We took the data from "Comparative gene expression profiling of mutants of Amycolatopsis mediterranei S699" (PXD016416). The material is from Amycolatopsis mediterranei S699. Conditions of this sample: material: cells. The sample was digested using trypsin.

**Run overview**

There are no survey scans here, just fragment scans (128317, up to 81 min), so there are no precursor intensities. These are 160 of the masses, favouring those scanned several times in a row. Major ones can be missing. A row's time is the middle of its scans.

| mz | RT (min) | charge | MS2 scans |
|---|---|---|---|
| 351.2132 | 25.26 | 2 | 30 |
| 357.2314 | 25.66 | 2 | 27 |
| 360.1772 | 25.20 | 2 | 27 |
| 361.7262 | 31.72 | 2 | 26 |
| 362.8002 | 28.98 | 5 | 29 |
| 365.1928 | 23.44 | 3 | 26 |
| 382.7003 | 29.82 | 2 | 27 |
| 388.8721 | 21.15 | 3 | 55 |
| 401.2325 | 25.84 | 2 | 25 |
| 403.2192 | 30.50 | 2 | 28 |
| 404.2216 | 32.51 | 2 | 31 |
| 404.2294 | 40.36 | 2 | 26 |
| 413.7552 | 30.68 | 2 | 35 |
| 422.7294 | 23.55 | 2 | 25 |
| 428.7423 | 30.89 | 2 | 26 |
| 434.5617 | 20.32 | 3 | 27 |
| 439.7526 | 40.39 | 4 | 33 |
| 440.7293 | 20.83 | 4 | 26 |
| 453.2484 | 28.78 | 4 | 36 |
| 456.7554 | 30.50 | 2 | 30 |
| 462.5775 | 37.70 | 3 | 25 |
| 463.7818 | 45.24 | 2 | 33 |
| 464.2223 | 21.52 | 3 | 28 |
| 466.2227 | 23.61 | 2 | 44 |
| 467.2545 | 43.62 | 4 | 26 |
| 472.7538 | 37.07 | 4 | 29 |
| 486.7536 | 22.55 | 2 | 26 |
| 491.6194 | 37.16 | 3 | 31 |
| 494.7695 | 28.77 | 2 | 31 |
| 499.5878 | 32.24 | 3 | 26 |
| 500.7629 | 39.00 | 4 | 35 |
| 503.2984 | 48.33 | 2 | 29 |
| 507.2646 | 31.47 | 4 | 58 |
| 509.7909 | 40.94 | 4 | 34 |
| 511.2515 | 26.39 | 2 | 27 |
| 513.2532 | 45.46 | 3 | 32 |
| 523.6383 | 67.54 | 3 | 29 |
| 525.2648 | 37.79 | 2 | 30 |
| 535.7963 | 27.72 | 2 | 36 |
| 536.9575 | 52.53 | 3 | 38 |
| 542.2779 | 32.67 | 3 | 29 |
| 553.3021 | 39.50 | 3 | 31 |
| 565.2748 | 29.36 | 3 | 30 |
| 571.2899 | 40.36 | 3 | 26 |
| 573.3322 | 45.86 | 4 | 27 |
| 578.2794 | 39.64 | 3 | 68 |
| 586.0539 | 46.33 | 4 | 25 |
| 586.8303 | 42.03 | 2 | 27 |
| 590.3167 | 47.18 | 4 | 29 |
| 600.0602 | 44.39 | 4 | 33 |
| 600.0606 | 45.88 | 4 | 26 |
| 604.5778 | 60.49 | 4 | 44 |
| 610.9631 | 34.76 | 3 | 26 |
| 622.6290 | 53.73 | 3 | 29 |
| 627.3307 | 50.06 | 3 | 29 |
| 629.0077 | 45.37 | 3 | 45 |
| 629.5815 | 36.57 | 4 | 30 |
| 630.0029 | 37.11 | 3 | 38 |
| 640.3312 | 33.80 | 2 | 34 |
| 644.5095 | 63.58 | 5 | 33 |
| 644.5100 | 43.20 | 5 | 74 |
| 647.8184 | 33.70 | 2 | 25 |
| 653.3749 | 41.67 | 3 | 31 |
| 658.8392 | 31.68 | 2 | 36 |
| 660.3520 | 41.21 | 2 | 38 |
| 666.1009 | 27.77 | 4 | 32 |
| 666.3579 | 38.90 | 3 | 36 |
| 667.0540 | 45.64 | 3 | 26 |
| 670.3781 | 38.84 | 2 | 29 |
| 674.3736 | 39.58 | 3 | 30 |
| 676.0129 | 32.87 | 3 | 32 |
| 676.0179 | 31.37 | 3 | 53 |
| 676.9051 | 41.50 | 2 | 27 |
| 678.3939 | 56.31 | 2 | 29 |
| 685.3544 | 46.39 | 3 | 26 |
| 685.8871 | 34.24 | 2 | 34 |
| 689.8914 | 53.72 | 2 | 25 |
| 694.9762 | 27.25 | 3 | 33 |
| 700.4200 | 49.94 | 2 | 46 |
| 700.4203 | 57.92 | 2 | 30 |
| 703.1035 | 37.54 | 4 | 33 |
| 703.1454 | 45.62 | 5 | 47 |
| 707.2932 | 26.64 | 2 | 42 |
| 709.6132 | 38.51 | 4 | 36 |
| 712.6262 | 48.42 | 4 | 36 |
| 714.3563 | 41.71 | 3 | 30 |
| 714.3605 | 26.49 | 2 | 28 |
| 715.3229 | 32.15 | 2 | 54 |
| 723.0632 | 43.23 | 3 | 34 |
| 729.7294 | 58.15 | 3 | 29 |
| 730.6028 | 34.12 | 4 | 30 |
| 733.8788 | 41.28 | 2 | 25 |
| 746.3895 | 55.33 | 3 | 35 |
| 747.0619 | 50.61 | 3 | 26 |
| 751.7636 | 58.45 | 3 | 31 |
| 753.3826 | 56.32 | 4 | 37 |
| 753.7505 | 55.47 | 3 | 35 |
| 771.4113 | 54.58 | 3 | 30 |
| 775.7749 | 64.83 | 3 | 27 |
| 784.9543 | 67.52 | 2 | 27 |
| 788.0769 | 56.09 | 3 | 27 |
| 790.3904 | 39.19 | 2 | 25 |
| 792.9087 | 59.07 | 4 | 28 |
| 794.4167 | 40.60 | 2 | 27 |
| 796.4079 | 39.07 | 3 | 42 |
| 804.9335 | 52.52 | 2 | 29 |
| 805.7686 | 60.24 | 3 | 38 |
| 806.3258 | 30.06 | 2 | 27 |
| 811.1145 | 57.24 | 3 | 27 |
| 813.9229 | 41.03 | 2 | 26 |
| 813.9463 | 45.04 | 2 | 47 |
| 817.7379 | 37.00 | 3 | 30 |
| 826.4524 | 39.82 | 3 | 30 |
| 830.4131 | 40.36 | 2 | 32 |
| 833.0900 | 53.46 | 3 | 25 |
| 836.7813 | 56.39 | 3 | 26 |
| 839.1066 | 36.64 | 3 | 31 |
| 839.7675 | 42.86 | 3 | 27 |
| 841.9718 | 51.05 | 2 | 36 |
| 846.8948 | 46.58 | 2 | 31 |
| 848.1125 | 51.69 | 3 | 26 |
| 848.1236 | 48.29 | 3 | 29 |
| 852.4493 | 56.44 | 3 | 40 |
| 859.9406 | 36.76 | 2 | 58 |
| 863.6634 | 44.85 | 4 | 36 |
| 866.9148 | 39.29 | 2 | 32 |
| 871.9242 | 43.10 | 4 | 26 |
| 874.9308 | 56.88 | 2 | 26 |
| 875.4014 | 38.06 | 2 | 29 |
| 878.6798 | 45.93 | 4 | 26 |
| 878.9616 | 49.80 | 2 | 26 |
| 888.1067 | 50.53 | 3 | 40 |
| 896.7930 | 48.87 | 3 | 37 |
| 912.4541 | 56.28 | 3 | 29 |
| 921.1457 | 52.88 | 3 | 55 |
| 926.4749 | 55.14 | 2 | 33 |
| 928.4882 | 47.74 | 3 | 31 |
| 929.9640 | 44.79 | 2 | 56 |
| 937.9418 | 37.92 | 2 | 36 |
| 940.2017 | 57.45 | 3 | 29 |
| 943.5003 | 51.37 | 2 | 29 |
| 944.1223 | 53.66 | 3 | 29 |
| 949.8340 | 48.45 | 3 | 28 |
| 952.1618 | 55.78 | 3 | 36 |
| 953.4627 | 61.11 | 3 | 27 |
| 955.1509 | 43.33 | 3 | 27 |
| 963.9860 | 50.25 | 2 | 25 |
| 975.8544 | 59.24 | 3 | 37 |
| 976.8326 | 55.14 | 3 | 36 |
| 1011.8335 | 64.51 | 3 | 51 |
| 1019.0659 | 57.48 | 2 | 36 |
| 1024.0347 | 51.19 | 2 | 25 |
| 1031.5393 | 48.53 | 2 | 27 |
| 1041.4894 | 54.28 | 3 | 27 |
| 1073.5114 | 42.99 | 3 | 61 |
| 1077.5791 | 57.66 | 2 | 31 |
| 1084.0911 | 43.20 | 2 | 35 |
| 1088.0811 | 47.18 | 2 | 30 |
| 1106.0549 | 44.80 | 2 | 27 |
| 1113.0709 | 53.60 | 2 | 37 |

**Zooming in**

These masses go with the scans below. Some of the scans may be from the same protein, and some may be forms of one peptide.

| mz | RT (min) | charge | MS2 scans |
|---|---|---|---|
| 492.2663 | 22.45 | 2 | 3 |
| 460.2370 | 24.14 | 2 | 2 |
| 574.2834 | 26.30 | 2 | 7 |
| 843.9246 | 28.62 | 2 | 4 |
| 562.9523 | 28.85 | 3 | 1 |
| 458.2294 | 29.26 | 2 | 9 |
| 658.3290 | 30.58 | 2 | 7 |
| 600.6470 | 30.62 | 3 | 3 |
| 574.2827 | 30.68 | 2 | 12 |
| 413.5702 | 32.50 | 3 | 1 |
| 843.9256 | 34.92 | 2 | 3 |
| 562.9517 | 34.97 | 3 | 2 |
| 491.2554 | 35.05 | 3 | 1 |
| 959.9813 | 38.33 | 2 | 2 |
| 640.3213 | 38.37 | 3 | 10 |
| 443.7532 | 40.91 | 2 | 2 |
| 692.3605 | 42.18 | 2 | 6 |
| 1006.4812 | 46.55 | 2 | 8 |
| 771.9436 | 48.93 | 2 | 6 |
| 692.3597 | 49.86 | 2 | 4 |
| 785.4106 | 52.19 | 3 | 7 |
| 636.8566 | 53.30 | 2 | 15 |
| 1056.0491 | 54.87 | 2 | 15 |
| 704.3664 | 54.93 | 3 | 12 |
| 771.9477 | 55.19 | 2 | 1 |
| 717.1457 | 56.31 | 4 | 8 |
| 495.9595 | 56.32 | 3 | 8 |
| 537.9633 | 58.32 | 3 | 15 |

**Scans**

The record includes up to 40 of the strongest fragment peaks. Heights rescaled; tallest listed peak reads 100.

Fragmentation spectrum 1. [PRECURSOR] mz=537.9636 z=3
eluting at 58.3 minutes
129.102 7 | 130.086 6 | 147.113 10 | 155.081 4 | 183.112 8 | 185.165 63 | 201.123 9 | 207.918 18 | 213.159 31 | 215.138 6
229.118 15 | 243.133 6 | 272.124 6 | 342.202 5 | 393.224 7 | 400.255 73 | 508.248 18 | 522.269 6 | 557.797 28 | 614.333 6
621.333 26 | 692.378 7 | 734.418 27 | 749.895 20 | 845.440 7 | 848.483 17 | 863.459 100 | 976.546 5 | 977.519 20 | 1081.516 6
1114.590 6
Ion assignments:
  129.102 y1-H2O
  130.086 y1-NH3
  147.113 y1
  201.123 a2
  229.118 b2
  272.124 internal DGV
  342.202 y7-H2O++
  400.255 y4
  557.797 y10++
  614.333 y11++
  692.378 y13++
  749.895 y14++
  848.483 y8
  977.519 y9
  1114.590 y10
Candidates:
* IDGVLHEFTTVPGVK (prob. 99%)

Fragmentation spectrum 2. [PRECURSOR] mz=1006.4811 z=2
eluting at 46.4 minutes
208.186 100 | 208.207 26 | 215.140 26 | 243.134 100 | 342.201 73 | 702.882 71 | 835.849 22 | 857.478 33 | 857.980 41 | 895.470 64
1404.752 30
Ion assignments:
  215.140 a2
  243.134 b2
  342.201 b3
  895.470 y7
Candidates:
* ELVVSSEEDEPVTM(ox)YLR (prob. 60%)

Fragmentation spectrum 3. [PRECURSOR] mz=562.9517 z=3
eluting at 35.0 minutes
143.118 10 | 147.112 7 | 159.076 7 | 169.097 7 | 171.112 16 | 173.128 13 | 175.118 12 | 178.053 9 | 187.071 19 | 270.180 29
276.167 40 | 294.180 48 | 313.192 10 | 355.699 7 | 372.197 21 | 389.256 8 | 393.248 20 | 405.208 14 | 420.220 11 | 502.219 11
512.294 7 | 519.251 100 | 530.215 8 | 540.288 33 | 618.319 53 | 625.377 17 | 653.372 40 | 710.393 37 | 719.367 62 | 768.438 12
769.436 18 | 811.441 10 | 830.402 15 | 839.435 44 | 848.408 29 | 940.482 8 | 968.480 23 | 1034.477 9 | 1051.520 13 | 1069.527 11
Ion assignments:
  143.118 internal LG-CO
  159.076 internal GE-CO
  169.097 internal PA
  171.112 internal LG
  175.118 y1
  187.071 internal GE
  276.167 y2
  355.699 b7++
  372.197 b3
  405.208 y3
  420.220 b8++
  512.294 a5
  519.251 y4
  540.288 b5
  618.319 y5
  625.377 a6
  653.372 b6
  710.393 b7
  719.367 y6
  811.441 a8
  830.402 y7-H2O
  839.435 b8
  848.408 y7
  940.482 a9
  968.480 b9
  1034.477 y9
  1051.520 b10-H2O
  1069.527 b10
Candidates:
* SQRPALGEETVNETR (prob. 99%)

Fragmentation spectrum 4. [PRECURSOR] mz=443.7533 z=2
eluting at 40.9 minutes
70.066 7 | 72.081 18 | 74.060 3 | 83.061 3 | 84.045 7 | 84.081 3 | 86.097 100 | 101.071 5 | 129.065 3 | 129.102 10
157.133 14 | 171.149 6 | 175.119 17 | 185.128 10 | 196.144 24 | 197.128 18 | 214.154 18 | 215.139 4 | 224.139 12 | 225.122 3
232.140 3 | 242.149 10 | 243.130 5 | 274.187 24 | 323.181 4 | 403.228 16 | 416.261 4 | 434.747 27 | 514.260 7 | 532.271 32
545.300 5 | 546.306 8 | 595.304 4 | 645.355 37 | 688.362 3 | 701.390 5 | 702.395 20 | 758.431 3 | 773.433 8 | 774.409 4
Ion assignments:
  72.081 V immonium
  84.045 E-H2O immonium
  86.097 L/I immonium
  101.071 a1
  175.119 y1
  214.154 a2
  224.139 b2-H2O
  225.122 b2-NH3
  242.149 b2
  274.187 y2
  323.181 y5++
  403.228 y3
  434.747 precursor-H2O++
  514.260 y4-H2O
  532.271 y4
  595.304 b5-H2O
  645.355 y5
  758.431 y6
Candidates:
* QLLEEVR (prob. 99%)

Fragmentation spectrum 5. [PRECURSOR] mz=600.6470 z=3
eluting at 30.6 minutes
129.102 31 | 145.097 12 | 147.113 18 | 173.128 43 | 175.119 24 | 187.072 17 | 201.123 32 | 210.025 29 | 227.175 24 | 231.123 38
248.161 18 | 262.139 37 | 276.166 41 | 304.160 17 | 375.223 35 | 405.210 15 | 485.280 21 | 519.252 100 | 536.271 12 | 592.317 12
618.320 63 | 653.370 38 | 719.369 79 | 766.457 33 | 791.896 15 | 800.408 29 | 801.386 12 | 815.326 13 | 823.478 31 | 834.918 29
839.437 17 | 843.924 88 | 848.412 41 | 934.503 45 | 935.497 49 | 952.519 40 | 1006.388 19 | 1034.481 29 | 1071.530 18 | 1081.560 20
Relative to scan 3, this peptide measures about 113.09 Da heavier. Shared peaks include scan 3's y1, y2, y3, y4, y5, y6, y7 and y9. Shifted by that mass: that scan's b3 to 485.280 (b4 here), b5 to 653.370 (b6 here), b6 to 766.457 (b7 here), b7 to 823.478 (b8 here), b8 to 952.519 (b9 here).
Ion assignments:
  173.128 a2
  175.119 y1
  187.072 internal GE
  201.123 b2
  276.166 y2
  405.210 y3
  485.280 b4
  519.252 y4
  618.320 y5
  653.370 b6
  719.369 y6
  766.457 b7
  791.896 y14-NH3++
  800.408 y14++
  823.478 b8
  834.918 y15-H2O++
  843.924 y15++
  848.412 y7
  934.503 b9-H2O
  935.497 b9-NH3
  952.519 b9
  1034.481 y9
  1081.560 b10
Candidates:
* ISQRPALGEETVNETR (prob. 99%)

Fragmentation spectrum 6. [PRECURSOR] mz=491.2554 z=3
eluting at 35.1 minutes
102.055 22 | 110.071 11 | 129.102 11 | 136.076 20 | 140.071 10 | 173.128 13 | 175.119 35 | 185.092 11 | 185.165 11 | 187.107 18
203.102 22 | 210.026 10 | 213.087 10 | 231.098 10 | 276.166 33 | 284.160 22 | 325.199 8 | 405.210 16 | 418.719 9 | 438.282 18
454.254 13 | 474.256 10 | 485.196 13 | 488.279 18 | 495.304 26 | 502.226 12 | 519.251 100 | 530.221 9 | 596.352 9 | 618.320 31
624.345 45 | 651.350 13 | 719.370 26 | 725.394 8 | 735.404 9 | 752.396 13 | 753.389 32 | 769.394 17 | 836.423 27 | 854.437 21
Against scan 3, the neutral mass is about 215.09 Da lighter. Recurring here: scan 3's y1, y2, y3, y4, y5 and y6. Moved by the same mass: that scan's b5 to 325.199 (b3 here), b6 to 438.282 (b4 here), b7 to 495.304 (b5 here), b8 to 624.345 (b6 here), b9 to 753.389 (b7 here).
Ion assignments:
  102.055 E immonium
  175.119 y1
  203.102 internal ET-CO
  213.087 internal ET-H2O
  231.098 internal ET
  276.166 y2
  325.199 b3
  405.210 y3
  418.719 b8-H2O++
  438.282 b4
  495.304 b5
  502.226 y4-NH3
  519.251 y4
  596.352 a6
  618.320 y5
  624.345 b6
  719.370 y6
  725.394 a7
  753.389 b7
  836.423 b8-H2O
  854.437 b8
Candidates:
* RPALGEETVNETR (prob. 99%)

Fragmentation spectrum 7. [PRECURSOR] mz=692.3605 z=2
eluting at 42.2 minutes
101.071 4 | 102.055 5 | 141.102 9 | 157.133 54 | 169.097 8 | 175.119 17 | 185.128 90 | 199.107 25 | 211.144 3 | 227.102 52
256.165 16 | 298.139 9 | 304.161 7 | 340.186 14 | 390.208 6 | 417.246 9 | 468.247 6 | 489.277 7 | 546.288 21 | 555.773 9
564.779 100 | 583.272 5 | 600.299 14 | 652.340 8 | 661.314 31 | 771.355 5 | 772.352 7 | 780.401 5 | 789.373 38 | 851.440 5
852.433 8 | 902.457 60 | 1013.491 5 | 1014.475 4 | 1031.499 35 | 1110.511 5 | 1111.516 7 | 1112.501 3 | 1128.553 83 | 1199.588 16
Ion assignments:
  101.071 Q immonium
  102.055 E immonium
  141.102 internal AP-CO
  157.133 a2
  169.097 internal AP
  175.119 y1
  185.128 b2
  199.107 internal PE-CO
  227.102 internal PE
  256.165 b3
  298.139 internal APE
  304.161 y2
  340.186 internal PEL
  417.246 y3
  468.247 internal PELQ
  546.288 y4
  555.773 y9-H2O++
  564.779 y9++
  583.272 internal PELQD
  600.299 y10++
  661.314 y5
  771.355 y6-H2O
  772.352 y6-NH3
  789.373 y6
  902.457 y7
  1013.491 y8-H2O
  1014.475 y8-NH3
  1031.499 y8
  1111.516 y9-NH3
  1128.553 y9
  1199.588 y10
Candidates:
* ALAPELQDELER (prob. 99%)

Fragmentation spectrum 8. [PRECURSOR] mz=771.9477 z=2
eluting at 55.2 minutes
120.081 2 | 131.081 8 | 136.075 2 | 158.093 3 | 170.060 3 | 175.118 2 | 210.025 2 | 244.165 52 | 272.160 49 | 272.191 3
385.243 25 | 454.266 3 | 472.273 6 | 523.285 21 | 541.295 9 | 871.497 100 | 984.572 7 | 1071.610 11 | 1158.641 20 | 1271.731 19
Ion assignments:
  131.081 a1
  158.093 y1-NH3
  175.118 y1
  244.165 a2
  272.160 b2
  385.243 b3
  454.266 b4-H2O
  472.273 b4
  541.295 b5-H2O
  871.497 y9
  984.572 y10
  1071.610 y11
  1158.641 y12
  1271.731 y13
Candidates:
* (cam)-TLLSSIPGAAVTSIR (prob. 35%)

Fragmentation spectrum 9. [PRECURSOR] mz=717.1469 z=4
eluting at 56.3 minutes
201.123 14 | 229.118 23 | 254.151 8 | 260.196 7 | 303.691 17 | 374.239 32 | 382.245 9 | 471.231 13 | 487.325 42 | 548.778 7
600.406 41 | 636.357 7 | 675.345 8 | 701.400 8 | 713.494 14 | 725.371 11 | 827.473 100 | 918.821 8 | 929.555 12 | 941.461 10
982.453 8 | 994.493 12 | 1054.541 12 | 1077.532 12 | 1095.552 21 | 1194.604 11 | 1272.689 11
Ion assignments:
  201.123 a2
  229.118 b2
  254.151 internal VPG
  260.196 y2
  374.239 y3
  382.245 internal PGVK
  487.325 y4
  600.406 y5
  701.400 y19+++
  713.494 y6
  827.473 y15++
  929.555 y8
  994.493 b9-H2O
  1095.552 b10-H2O
  1194.604 b11-H2O
  1272.689 y11
Candidates:
* IDGVLHEFTTVPGVKEDVTDIILNLK (prob. 90%)

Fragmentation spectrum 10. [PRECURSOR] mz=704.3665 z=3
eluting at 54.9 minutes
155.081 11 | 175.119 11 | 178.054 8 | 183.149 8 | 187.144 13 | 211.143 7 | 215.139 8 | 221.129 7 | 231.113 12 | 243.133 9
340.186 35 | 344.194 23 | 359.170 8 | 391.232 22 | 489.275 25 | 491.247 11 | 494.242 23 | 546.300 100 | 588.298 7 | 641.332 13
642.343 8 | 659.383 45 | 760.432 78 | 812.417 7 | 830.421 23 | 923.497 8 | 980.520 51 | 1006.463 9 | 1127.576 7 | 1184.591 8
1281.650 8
Ion assignments:
  155.081 internal PG
  175.119 y1
  183.149 internal PL-CO
  187.144 internal TI-CO
  211.143 internal PL
  215.139 internal TI
  221.129 a2
  231.113 b2-H2O
  243.133 internal IE
  340.186 internal IEP
  344.194 b3-H2O
  359.170 internal PGFG
  489.275 y4
  491.247 b4
  546.300 y5
  588.298 b5
  641.332 y12++
  659.383 y6
  760.432 y7
  812.417 b7-H2O
  830.421 b7
  923.497 y8
  980.520 y9
  1127.576 y10
  1184.591 y11
  1281.650 y12
Candidates:
* FTIEPLEPGFGYTLGNSLR (prob. 99%)

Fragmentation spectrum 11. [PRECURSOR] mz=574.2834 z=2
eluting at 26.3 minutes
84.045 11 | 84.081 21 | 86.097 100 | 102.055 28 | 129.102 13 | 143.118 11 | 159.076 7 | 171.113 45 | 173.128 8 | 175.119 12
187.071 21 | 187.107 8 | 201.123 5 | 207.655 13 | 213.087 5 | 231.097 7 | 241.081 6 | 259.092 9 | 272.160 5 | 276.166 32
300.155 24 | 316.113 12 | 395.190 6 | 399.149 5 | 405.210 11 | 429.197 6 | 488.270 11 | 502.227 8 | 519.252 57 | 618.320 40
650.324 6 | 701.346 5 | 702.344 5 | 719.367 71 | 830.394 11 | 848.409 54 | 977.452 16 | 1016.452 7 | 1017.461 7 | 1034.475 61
Against scan 6, this peptide measures about 324.19 Da lighter. The peaks in common include scan 6's y1, y2, y3, y4, y5 and y6. Shifted by that mass: scan 6's b5 to 171.113 (b2 here), b6 to 300.155 (b3 here), b7 to 429.197 (b4 here).
Ion assignments:
  84.045 E-H2O immonium
  86.097 L/I immonium
  102.055 E immonium
  143.118 a2
  159.076 internal GE-CO
  171.113 b2
  173.128 internal TV-CO
  175.119 y1
  187.071 internal GE
  201.123 internal TV
  213.087 internal ET-H2O
  231.097 internal ET
  241.081 internal EE-H2O
  259.092 internal EE
  272.160 a3
  276.166 y2
  300.155 b3
  316.113 internal GEE
  405.210 y3
  429.197 b4
  502.227 y4-NH3
  519.252 y4
  618.320 y5
  702.344 y6-NH3
  719.367 y6
  830.394 y7-H2O
  848.409 y7
  977.452 y8
  1034.475 y9
Candidates:
* LGEETVNETR (prob. 99%)

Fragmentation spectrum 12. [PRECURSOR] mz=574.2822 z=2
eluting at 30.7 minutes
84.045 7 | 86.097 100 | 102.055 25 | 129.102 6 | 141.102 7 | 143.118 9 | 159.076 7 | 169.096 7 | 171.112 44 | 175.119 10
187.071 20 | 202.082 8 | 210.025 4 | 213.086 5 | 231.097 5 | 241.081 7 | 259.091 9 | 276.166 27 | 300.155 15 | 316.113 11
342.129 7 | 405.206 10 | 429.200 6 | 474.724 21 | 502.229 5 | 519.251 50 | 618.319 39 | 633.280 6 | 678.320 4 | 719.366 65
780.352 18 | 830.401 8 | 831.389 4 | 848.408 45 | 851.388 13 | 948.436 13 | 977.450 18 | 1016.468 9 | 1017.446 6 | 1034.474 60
The same precursor as scan 11, but 4 min later. The peaks in common include that scan's y2, y3, y4, y5, y6, y7, y8 and y9.
Ion assignments:
  84.045 E-H2O immonium
  86.097 L/I immonium
  102.055 E immonium
  143.118 a2
  159.076 internal GE-CO
  171.112 b2
  175.119 y1
  187.071 internal GE
  213.086 internal ET-H2O
  231.097 internal ET
  241.081 internal EE-H2O
  259.091 internal EE
  276.166 y2
  300.155 b3
  316.113 internal GEE
  405.206 y3
  429.200 b4
  502.229 y4-NH3
  519.251 y4
  618.319 y5
  719.366 y6
  830.401 y7-H2O
  831.389 y7-NH3
  848.408 y7
  977.450 y8
  1016.468 y9-H2O
  1017.446 y9-NH3
  1034.474 y9
Candidates:
* LGEETVNETR (prob. 99%)

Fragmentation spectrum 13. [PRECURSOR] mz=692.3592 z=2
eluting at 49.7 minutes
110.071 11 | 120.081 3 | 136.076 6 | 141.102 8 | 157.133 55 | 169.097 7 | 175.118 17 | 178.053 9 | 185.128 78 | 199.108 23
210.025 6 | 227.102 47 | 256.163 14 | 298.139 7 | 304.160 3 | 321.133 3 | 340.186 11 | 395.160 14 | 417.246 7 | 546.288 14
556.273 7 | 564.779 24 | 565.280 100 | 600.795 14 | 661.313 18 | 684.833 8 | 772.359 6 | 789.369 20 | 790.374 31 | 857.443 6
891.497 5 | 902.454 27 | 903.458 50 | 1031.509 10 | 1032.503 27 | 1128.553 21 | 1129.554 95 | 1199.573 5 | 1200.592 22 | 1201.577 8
The same precursor as scan 7, but 8 min later. The peaks in common include that scan's y4, y5, y6, y7, y8, y9, y9++ and y10.
Ion assignments:
  157.133 a2
  175.118 y1
  185.128 b2
  256.163 b3
  298.139 internal APE
  304.160 y2
  340.186 internal PEL
  417.246 y3
  546.288 y4
  556.273 y9-NH3++
  564.779 y9++
  661.313 y5
  789.369 y6
  902.454 y7
  1031.509 y8
  1128.553 y9
  1199.573 y10
Candidates:
* ALAPELQDELER (prob. 99%)

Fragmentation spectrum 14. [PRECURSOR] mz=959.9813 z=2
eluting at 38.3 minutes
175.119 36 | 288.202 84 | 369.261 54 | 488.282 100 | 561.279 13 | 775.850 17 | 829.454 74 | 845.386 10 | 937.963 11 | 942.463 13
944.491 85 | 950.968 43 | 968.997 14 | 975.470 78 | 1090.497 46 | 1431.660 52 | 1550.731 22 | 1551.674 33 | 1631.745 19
Ion assignments:
  175.119 y1
  288.202 y2
  369.261 b3
  488.282 y4
  775.850 y14++
  829.454 b7
  845.386 y15-NH3++
  950.968 precursor-H2O++
  975.470 y9
  1090.497 y10
  1431.660 b13
  1631.745 b15
Candidates:
* LVRPFTDDSTPSDAELR (prob. 90%)

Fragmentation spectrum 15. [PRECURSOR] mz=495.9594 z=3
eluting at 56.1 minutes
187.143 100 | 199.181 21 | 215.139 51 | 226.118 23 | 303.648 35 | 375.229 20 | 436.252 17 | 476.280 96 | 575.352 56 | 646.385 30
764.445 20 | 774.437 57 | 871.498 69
Ion assignments:
  187.143 a2
  215.139 b2
  226.118 internal PGA
  375.229 y3
  436.252 y9++
  476.280 y4
  575.352 y5
  646.385 y6
  774.437 y8
  871.498 y9
Candidates:
* TLLSSIPGAAVTSIR (prob. 99%)

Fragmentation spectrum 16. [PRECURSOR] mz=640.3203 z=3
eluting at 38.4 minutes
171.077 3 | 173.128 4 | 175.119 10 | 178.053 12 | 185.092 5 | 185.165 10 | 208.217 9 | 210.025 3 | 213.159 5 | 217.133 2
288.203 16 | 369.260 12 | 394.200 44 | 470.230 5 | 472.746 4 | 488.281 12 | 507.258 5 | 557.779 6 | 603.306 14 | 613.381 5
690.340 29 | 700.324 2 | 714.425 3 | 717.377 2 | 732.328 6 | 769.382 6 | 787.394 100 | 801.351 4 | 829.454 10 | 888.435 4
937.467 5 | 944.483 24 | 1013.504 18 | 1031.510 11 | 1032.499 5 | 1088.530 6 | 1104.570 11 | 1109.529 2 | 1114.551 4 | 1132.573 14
Same neutral mass as scan 14, at another charge and at about the same time. The peaks in common include that scan's b3, b7, y1, y2 and y4.
Ion assignments:
  175.119 y1
  185.092 internal PS
  185.165 a2
  213.159 b2
  288.203 y2
  369.260 b3
  394.200 y7++
  472.746 b8++
  488.281 y4
  507.258 b9-H2O++
  557.779 b10-H2O++
  603.306 y5
  613.381 b5
  690.340 y6
  714.425 b6
  769.382 y7-H2O
  787.394 y7
  829.454 b7
  888.435 y8
  944.483 b8
  1013.504 b9-H2O
  1031.510 b9
  1114.551 b10-H2O
Candidates:
* LVRPFTDDSTPSDAELR (prob. 99%)

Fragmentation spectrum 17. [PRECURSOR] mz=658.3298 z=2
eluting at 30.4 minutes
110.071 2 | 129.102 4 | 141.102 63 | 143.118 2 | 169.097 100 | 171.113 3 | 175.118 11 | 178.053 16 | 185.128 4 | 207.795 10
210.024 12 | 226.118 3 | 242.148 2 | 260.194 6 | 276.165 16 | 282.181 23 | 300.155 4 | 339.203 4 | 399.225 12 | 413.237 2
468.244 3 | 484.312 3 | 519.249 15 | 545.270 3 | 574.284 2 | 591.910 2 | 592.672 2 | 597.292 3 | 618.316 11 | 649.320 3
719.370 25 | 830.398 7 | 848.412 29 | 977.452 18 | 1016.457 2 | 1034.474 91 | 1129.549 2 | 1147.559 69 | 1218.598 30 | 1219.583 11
Against scan 6, this peptide measures about 156.10 Da lighter. Shared peaks include that scan's y1, y2, y4, y5 and y6. Moved by the same mass: scan 6's b3 to 169.097 (b2 here), b4 to 282.181 (b3 here), b5 to 339.203 (b4 here), b6 to 468.244 (b5 here), b7 to 597.292 (b6 here).
Ion assignments:
  141.102 a2
  143.118 internal LG-CO
  169.097 b2
  171.113 internal LG
  175.118 y1
  185.128 internal AL
  242.148 internal ALG
  276.165 y2
  282.181 b3
  300.155 internal LGE
  339.203 b4
  468.244 b5
  519.249 y4
  574.284 y10++
  597.292 b6
  618.316 y5
  649.320 precursor-H2O++
  719.370 y6
  830.398 y7-H2O
  848.412 y7
  977.452 y8
  1016.457 y9-H2O
  1034.474 y9
  1129.549 y10-H2O
  1147.559 y10
  1218.598 y11
Candidates:
* PALGEETVNETR (prob. 99%)

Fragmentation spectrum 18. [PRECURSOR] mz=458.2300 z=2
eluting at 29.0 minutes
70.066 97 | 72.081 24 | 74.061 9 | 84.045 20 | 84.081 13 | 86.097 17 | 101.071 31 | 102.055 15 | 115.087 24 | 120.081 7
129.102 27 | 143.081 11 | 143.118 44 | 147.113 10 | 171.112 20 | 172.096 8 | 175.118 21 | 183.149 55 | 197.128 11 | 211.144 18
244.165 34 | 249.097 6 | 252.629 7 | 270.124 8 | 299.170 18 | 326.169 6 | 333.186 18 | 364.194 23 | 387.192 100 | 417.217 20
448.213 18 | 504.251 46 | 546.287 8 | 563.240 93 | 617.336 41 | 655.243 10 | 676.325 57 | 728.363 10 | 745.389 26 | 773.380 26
Ion assignments:
  70.066 P immonium
  86.097 L/I immonium
  115.087 a2
  143.081 b2
  175.118 y1
  183.149 internal PL-CO
  211.144 internal PL
  326.169 internal PLD
  333.186 y3
  387.192 y7++
  448.213 y4
  563.240 y5
  676.325 y6
  773.380 y7
Candidates:
* AAPLDDASR (prob. 99%)
Apparently also in the isolation window: AVQLSGGQR [z=2] - b2 171.112, b3 299.170, y4 417.217, y5 504.251, y6 617.336, y7 745.389

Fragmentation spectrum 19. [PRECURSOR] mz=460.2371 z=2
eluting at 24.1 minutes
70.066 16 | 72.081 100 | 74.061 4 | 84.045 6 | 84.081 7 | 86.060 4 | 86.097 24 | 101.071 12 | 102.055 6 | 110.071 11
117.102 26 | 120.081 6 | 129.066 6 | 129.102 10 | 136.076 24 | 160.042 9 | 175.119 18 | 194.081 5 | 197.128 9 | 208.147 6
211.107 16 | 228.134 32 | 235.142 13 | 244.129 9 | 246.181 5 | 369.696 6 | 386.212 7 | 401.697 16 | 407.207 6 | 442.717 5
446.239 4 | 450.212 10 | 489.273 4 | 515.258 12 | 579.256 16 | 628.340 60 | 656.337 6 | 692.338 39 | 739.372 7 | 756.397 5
Ion assignments:
  72.081 V immonium
  84.045 E-H2O immonium
  86.097 L/I immonium
  101.071 Q immonium
  102.055 E immonium
  175.119 y1
  211.107 b2-NH3
  228.134 b2
  386.212 y3-CH4SO
  401.697 y6-H2O++
  450.212 y3
  515.258 y4-CH4SO
  579.256 y4
  628.340 y5-CH4SO
  692.338 y5
  756.397 y6-CH4SO
Candidates:
* VQLEQM(ox)R (prob. 99%)

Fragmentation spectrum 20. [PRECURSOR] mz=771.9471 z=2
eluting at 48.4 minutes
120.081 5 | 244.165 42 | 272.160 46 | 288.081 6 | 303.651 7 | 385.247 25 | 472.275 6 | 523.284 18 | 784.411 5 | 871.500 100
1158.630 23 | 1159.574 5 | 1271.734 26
Ion assignments:
  244.165 a2
  272.160 b2
  385.247 b3
  472.275 b4
  871.500 y9
  1158.630 y12
  1271.734 y13
Candidates:
* (cam)-TLLSSIPGAAVTSIR (prob. 35%)

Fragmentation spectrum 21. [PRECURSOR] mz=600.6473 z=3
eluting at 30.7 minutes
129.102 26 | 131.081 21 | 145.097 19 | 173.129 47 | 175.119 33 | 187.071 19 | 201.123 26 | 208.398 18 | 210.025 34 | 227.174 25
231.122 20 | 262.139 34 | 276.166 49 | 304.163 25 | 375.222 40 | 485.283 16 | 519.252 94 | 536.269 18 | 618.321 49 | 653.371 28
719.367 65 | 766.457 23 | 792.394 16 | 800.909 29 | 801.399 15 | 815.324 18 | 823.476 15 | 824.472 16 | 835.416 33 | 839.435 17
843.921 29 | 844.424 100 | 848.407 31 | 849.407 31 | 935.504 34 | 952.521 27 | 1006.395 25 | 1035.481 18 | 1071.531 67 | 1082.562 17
Same precursor as scan 5 and at about the same time. The peaks in common include scan 5's b9, y1, y2, y4, y5, y6, y7 and y15++.
Ion assignments:
  173.129 a2
  175.119 y1
  187.071 internal GE
  201.123 b2
  276.166 y2
  375.222 b7-NH3++
  485.283 b4
  519.252 y4
  618.321 y5
  653.371 b6
  719.367 y6
  766.457 b7
  823.476 b8
  835.416 y15-NH3++
  843.921 y15++
  848.407 y7
  849.407 y7 M+1
  952.521 b9
Candidates:
* ISQRPALGEETVNETR (prob. 99%)

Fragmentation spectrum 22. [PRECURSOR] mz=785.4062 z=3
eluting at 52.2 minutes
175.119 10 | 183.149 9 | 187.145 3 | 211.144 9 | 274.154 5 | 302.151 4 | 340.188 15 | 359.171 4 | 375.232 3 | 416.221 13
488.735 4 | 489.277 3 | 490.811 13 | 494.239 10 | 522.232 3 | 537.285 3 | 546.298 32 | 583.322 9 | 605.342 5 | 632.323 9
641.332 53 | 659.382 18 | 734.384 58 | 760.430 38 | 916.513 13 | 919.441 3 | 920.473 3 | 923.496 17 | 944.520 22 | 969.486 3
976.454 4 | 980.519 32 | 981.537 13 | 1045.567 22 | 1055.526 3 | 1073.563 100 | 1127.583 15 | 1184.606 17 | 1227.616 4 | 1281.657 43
Against scan 10, the neutral mass is about 243.12 Da heavier. The peaks in common include scan 10's y6, y7, y8, y9, y10, y11, y12 and y12++. Moved by the same mass: scan 10's b7 to 1073.563 (b9 here).
Ion assignments:
  175.119 y1
  183.149 internal PL-CO
  211.144 internal PL
  302.151 internal PGF
  340.188 internal IEP
  359.171 internal PGFG
  375.232 y3
  416.221 b7++
  489.277 y4
  522.232 internal PGFGY
  537.285 b9++
  546.298 y5
  605.342 b5
  632.323 y12-H2O++
  641.332 y12++
  659.382 y6
  734.384 b6
  760.430 y7
  923.496 y8
  944.520 b8
  980.519 y9
  1045.567 a9
  1073.563 b9
  1127.583 y10
  1184.606 y11
  1281.657 y12
Candidates:
* SRFTIEPLEPGFGYTLGNSLR (prob. 99%)

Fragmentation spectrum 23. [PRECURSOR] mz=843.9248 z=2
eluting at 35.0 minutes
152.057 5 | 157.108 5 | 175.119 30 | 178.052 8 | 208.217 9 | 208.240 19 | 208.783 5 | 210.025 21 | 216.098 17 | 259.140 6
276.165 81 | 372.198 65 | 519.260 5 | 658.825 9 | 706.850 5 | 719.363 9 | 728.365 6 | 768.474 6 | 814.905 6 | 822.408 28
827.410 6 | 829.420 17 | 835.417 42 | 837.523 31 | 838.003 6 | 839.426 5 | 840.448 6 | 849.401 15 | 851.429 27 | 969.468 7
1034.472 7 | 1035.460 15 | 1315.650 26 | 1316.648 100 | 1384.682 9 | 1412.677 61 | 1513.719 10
The same neutral mass as scan 3, at another charge and at about the same time. Shared peaks include scan 3's b3, b8, y1, y2, y4, y6 and y9.
Ion assignments:
  157.108 y1-H2O
  175.119 y1
  216.098 b2
  259.140 y2-NH3
  276.165 y2
  372.198 b3
  519.260 y4
  719.363 y6
  822.408 b8-NH3
  835.417 precursor-NH3++
  839.426 b8
  1034.472 y9
  1315.650 y12
Candidates:
* SQRPALGEETVNETR (prob. 99%)

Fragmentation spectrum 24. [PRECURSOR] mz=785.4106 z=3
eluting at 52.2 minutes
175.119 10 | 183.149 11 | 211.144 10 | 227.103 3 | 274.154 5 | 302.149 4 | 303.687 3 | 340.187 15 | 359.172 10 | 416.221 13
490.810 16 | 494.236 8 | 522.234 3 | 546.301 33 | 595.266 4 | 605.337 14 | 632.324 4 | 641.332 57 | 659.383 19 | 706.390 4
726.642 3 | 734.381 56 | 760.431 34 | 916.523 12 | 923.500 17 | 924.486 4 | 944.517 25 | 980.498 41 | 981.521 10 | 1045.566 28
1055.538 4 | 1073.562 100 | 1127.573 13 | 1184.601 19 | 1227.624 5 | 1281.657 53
The same precursor as scan 22 and at about the same time. Recurring here: scan 22's y5, y6, y7, y8, y10, y11, y12 and y12++.
Ion assignments:
  175.119 y1
  183.149 internal PL-CO
  211.144 internal PL
  227.103 internal EP
  302.149 internal PGF
  340.187 internal IEP
  359.172 internal PGFG
  416.221 b7++
  522.234 internal PGFGY
  546.301 y5
  605.337 b5
  632.324 y12-H2O++
  641.332 y12++
  659.383 y6
  706.390 a6
  734.381 b6
  760.431 y7
  916.523 a8
  923.500 y8
  944.517 b8
  1045.566 a9
  1055.538 b9-H2O
  1073.562 b9
  1127.573 y10
  1184.601 y11
  1227.624 b11
  1281.657 y12
Candidates:
* SRFTIEPLEPGFGYTLGNSLR (prob. 99%)

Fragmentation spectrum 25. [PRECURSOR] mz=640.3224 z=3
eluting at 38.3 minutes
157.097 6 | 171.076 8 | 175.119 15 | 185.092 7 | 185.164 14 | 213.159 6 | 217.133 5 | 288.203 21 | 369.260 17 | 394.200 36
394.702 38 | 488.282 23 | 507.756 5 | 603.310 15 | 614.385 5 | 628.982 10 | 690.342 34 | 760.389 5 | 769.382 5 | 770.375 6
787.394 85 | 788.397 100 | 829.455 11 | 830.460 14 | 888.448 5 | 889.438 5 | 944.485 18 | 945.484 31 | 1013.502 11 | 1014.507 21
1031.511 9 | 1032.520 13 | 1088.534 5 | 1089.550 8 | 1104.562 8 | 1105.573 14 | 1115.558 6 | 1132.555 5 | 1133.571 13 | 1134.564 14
The same neutral mass as scan 14, at another charge and at about the same time. Shared peaks include scan 14's b3, b7, y1, y2 and y4.
Ion assignments:
  157.097 internal PS-CO
  175.119 y1
  185.092 internal PS
  185.164 a2
  213.159 b2
  288.203 y2
  369.260 b3
  394.200 y7++
  488.282 y4
  603.310 y5
  690.342 y6
  769.382 y7-H2O
  770.375 y7-NH3
  787.394 y7
  829.455 b7
  888.448 y8
  944.485 b8
  1013.502 b9-H2O
  1031.511 b9
  1104.562 a10
  1132.555 b10
Candidates:
* LVRPFTDDSTPSDAELR (prob. 99%)

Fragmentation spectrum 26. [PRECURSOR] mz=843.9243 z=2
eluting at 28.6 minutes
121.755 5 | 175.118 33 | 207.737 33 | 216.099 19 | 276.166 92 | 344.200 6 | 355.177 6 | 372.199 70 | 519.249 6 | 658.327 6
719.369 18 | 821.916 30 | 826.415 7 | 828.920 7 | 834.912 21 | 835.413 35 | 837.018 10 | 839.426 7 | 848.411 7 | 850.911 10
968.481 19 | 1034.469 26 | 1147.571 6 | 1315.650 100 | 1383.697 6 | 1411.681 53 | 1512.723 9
The same neutral mass as scan 3, at another charge, but 6 min earlier. Shared peaks include that scan's b8, b9, y1, y2, y4, y6, y7 and y9.
Ion assignments:
  175.118 y1
  216.099 b2
  276.166 y2
  344.200 a3
  355.177 b3-NH3
  372.199 b3
  519.249 y4
  658.327 y12++
  719.369 y6
  834.912 precursor-H2O++
  835.413 precursor-NH3++
  839.426 b8
  848.411 y7
  968.481 b9
  1034.469 y9
  1147.571 y10
  1315.650 y12
  1411.681 b13
  1512.723 b14
Candidates:
* SQRPALGEETVNETR (prob. 99%)

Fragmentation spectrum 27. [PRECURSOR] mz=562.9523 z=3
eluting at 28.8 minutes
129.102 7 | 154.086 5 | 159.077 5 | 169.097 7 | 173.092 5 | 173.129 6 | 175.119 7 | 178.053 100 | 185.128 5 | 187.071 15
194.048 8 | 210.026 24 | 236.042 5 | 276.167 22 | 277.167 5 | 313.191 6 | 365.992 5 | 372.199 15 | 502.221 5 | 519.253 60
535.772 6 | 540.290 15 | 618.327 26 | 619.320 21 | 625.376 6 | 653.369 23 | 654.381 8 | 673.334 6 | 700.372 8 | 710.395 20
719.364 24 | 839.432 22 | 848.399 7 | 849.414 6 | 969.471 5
The same neutral mass as scan 23, at another charge, but 6 min earlier. Shared peaks include scan 23's b3, b8, y1, y2, y4 and y6.
Ion assignments:
  159.077 internal GE-CO
  169.097 internal PA
  175.119 y1
  185.128 internal AL
  187.071 internal GE
  276.167 y2
  372.199 b3
  502.221 y4-NH3
  519.253 y4
  540.290 b5
  618.327 y5
  625.376 a6
  653.369 b6
  710.395 b7
  719.364 y6
  839.432 b8
  848.399 y7
Candidates:
* SQRPALGEETVNETR (prob. 99%)

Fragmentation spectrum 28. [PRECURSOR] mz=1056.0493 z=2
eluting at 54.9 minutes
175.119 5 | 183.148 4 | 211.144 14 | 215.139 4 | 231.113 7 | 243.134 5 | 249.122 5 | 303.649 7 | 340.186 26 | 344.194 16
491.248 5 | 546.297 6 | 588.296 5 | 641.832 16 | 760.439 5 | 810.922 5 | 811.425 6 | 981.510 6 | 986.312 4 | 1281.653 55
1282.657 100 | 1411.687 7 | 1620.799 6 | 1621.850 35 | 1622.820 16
The same neutral mass as scan 10, at another charge and at about the same time. The peaks in common include scan 10's b4, b5, y1, y5, y7 and y12.
Ion assignments:
  175.119 y1
  231.113 b2-H2O
  249.122 b2
  340.186 internal IEP
  344.194 b3-H2O
  491.248 b4
  546.297 y5
  588.296 b5
  760.439 y7
  810.922 y15++
  811.425 y15++ M+1
  1281.653 y12
  1622.820 b15
Candidates:
* FTIEPLEPGFGYTLGNSLR (prob. 90%)

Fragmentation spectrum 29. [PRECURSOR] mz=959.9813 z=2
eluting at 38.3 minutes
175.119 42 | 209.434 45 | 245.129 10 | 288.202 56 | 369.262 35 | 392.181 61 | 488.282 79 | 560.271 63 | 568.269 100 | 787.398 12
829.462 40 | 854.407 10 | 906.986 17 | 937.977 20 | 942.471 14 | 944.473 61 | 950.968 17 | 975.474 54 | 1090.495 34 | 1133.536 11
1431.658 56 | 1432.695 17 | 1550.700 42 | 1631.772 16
Same precursor as scan 14 and at about the same time. Shared peaks include that scan's b7, b13, b15, y1, y2, y4, y9 and y10.
Ion assignments:
  175.119 y1
  245.129 internal PF
  288.202 y2
  369.262 b3
  488.282 y4
  787.398 y7
  829.462 b7
  944.473 b8
  950.968 precursor-H2O++
  975.474 y9
  1090.495 y10
  1431.658 b13
  1550.700 y14
  1631.772 b15
Candidates:
* LVRPFTDDSTPSDAELR (prob. 90%)

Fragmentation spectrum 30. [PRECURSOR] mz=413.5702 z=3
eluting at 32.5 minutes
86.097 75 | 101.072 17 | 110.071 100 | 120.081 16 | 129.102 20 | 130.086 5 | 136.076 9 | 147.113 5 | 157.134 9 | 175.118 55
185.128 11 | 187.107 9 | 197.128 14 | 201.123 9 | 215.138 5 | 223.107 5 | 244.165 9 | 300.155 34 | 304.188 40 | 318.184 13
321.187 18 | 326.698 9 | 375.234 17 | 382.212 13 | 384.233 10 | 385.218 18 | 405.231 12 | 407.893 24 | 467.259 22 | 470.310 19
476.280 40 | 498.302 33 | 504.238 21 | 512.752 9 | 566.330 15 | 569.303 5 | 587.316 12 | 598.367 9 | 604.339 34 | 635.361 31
Ion assignments:
  86.097 L/I immonium
  101.072 Q immonium
  110.071 H immonium
  175.118 y1
  201.123 internal SI
  318.184 b5++
  375.234 y3
  382.212 b6++
  385.218 b3
  407.893 precursor-NH3+++
  470.310 a4
  476.280 y4
  498.302 b4
  587.316 y5-NH3
  604.339 y5
  635.361 b5
Candidates:
* VREIHQTSIR (prob. 99%)

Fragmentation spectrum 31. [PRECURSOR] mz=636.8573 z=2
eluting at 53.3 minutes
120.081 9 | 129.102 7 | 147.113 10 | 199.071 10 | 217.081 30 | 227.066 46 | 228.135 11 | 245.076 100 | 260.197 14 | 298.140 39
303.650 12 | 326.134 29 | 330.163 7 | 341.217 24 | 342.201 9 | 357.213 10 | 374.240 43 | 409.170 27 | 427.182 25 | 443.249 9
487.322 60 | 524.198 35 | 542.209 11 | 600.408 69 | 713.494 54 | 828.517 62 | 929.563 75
Relative to scan 9, this peptide measures about 1592.86 Da lighter. Shared peaks include scan 9's y2, y3, y4, y5, y6 and y8.
Ion assignments:
  129.102 y1-H2O
  147.113 y1
  217.081 a2
  227.066 b2-H2O
  228.135 internal LN
  245.076 b2
  260.197 y2
  326.134 b3-H2O
  330.163 internal TDI
  341.217 internal ILN
  342.201 internal DII
  357.213 y3-NH3
  374.240 y3
  427.182 b4-H2O
  443.249 internal TDII
  487.322 y4
  542.209 b5-H2O
  600.408 y5
  713.494 y6
  828.517 y7
  929.563 y8
Candidates:
* EDVTDIILNLK (prob. 99%)

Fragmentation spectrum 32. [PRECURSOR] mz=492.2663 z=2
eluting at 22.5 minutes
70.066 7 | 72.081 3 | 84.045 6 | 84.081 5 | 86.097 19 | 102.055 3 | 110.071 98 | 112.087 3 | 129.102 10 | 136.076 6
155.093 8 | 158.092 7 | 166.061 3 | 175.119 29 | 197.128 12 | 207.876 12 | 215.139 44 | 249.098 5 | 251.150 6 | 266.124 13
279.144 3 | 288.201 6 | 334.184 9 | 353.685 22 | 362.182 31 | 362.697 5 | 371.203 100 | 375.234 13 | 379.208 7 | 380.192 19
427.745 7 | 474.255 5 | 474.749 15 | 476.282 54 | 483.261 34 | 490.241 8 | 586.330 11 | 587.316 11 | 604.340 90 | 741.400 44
Against scan 30, this peptide measures about 255.17 Da lighter. The peaks in common include that scan's y1, y3, y4 and y5. Shifted by that mass: that scan's b5 to 380.192 (b3 here).
Ion assignments:
  84.045 E-H2O immonium
  86.097 L/I immonium
  102.055 a1
  110.071 H immonium
  112.087 R-NH3 immonium
  158.092 y1-NH3
  175.119 y1
  215.139 a2
  251.150 internal IH
  266.124 internal HQ
  288.201 y2
  362.182 b3-H2O
  371.203 y6++
  375.234 y3
  379.208 internal IHQ
  380.192 b3
  427.745 y7++
  476.282 y4
  483.261 precursor-H2O++
  490.241 b4-H2O
  586.330 y5-H2O
  587.316 y5-NH3
  604.340 y5
  741.400 y6
Candidates:
* EIHQTSIR (prob. 99%)

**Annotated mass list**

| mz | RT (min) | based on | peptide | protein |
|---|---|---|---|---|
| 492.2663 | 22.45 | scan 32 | EIHQTSIR | Bacterial proteasome activator (A0A9R0U5P0) |
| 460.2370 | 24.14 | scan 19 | VQLEQM(ox)R | Bacterial proteasome activator (A0A9R0U5P0) |
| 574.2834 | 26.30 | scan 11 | LGEETVNETR | rpoA |
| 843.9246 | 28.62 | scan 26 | SQRPALGEETVNETR | rpoA |
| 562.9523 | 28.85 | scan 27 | SQRPALGEETVNETR | rpoA |
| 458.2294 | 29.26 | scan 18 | AAPLDDASR | Bacterial proteasome activator (A0A9R0U5P0) |
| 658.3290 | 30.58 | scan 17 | PALGEETVNETR | rpoA |
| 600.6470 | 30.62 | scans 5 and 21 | ISQRPALGEETVNETR | rpoA |
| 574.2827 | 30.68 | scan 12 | LGEETVNETR | rpoA |
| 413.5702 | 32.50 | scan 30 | VREIHQTSIR | Bacterial proteasome activator (A0A9R0U5P0) |
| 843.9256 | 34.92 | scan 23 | SQRPALGEETVNETR | rpoA |
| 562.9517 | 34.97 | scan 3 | SQRPALGEETVNETR | rpoA |
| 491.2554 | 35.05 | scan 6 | RPALGEETVNETR | rpoA |
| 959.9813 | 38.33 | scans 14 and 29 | LVRPFTDDSTPSDAELR | Bacterial proteasome activator (A0A9R0U5P0) |
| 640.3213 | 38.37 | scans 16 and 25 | LVRPFTDDSTPSDAELR | Bacterial proteasome activator (A0A9R0U5P0) |
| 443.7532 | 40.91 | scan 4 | QLLEEVR | Bacterial proteasome activator (A0A9R0U5P0) |
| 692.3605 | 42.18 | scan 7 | ALAPELQDELER | Bacterial proteasome activator (A0A9R0U5P0) |
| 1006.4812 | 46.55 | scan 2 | ELVVSSEEDEPVTM(ox)YLR (uncertain) | rpoA, if the peptide is right |
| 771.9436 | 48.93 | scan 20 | (cam)-TLLSSIPGAAVTSIR (only a guess) | rpoA, if the peptide is right |
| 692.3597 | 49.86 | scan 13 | ALAPELQDELER | Bacterial proteasome activator (A0A9R0U5P0) |
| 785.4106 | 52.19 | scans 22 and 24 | SRFTIEPLEPGFGYTLGNSLR | rpoA |
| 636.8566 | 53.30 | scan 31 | EDVTDIILNLK | rpoA |
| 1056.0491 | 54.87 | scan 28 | FTIEPLEPGFGYTLGNSLR | rpoA |
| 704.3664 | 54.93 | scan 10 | FTIEPLEPGFGYTLGNSLR | rpoA |
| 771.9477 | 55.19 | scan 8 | (cam)-TLLSSIPGAAVTSIR (only a guess) | rpoA, if the peptide is right |
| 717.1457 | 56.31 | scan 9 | IDGVLHEFTTVPGVKEDVTDIILNLK | rpoA |
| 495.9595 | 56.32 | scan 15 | TLLSSIPGAAVTSIR | rpoA |
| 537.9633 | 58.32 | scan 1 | IDGVLHEFTTVPGVK | rpoA |

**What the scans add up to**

- Scans 1, 3, 5, 6, 9, 10, 11, 12, 15, 17, 21, 22, 23, 24, 26, 27, 28 and 31: 11 peptides of DNA-directed RNA polymerase subunit alpha (rpoA, A0A9R0NRB7). These scans cover residues 3-39 and 41-81 of its 356 residues. Scans 2, 8 and 20 may belong here too.
- Scans 4, 7, 13, 14, 16, 18, 19, 25, 29, 30 and 32: 7 peptides of Bacterial proteasome activator (RAM_01220, A0A9R0U5P0). These scans cover residues 66-81, 84-93, 98-126 and 156-162 of its 190 residues.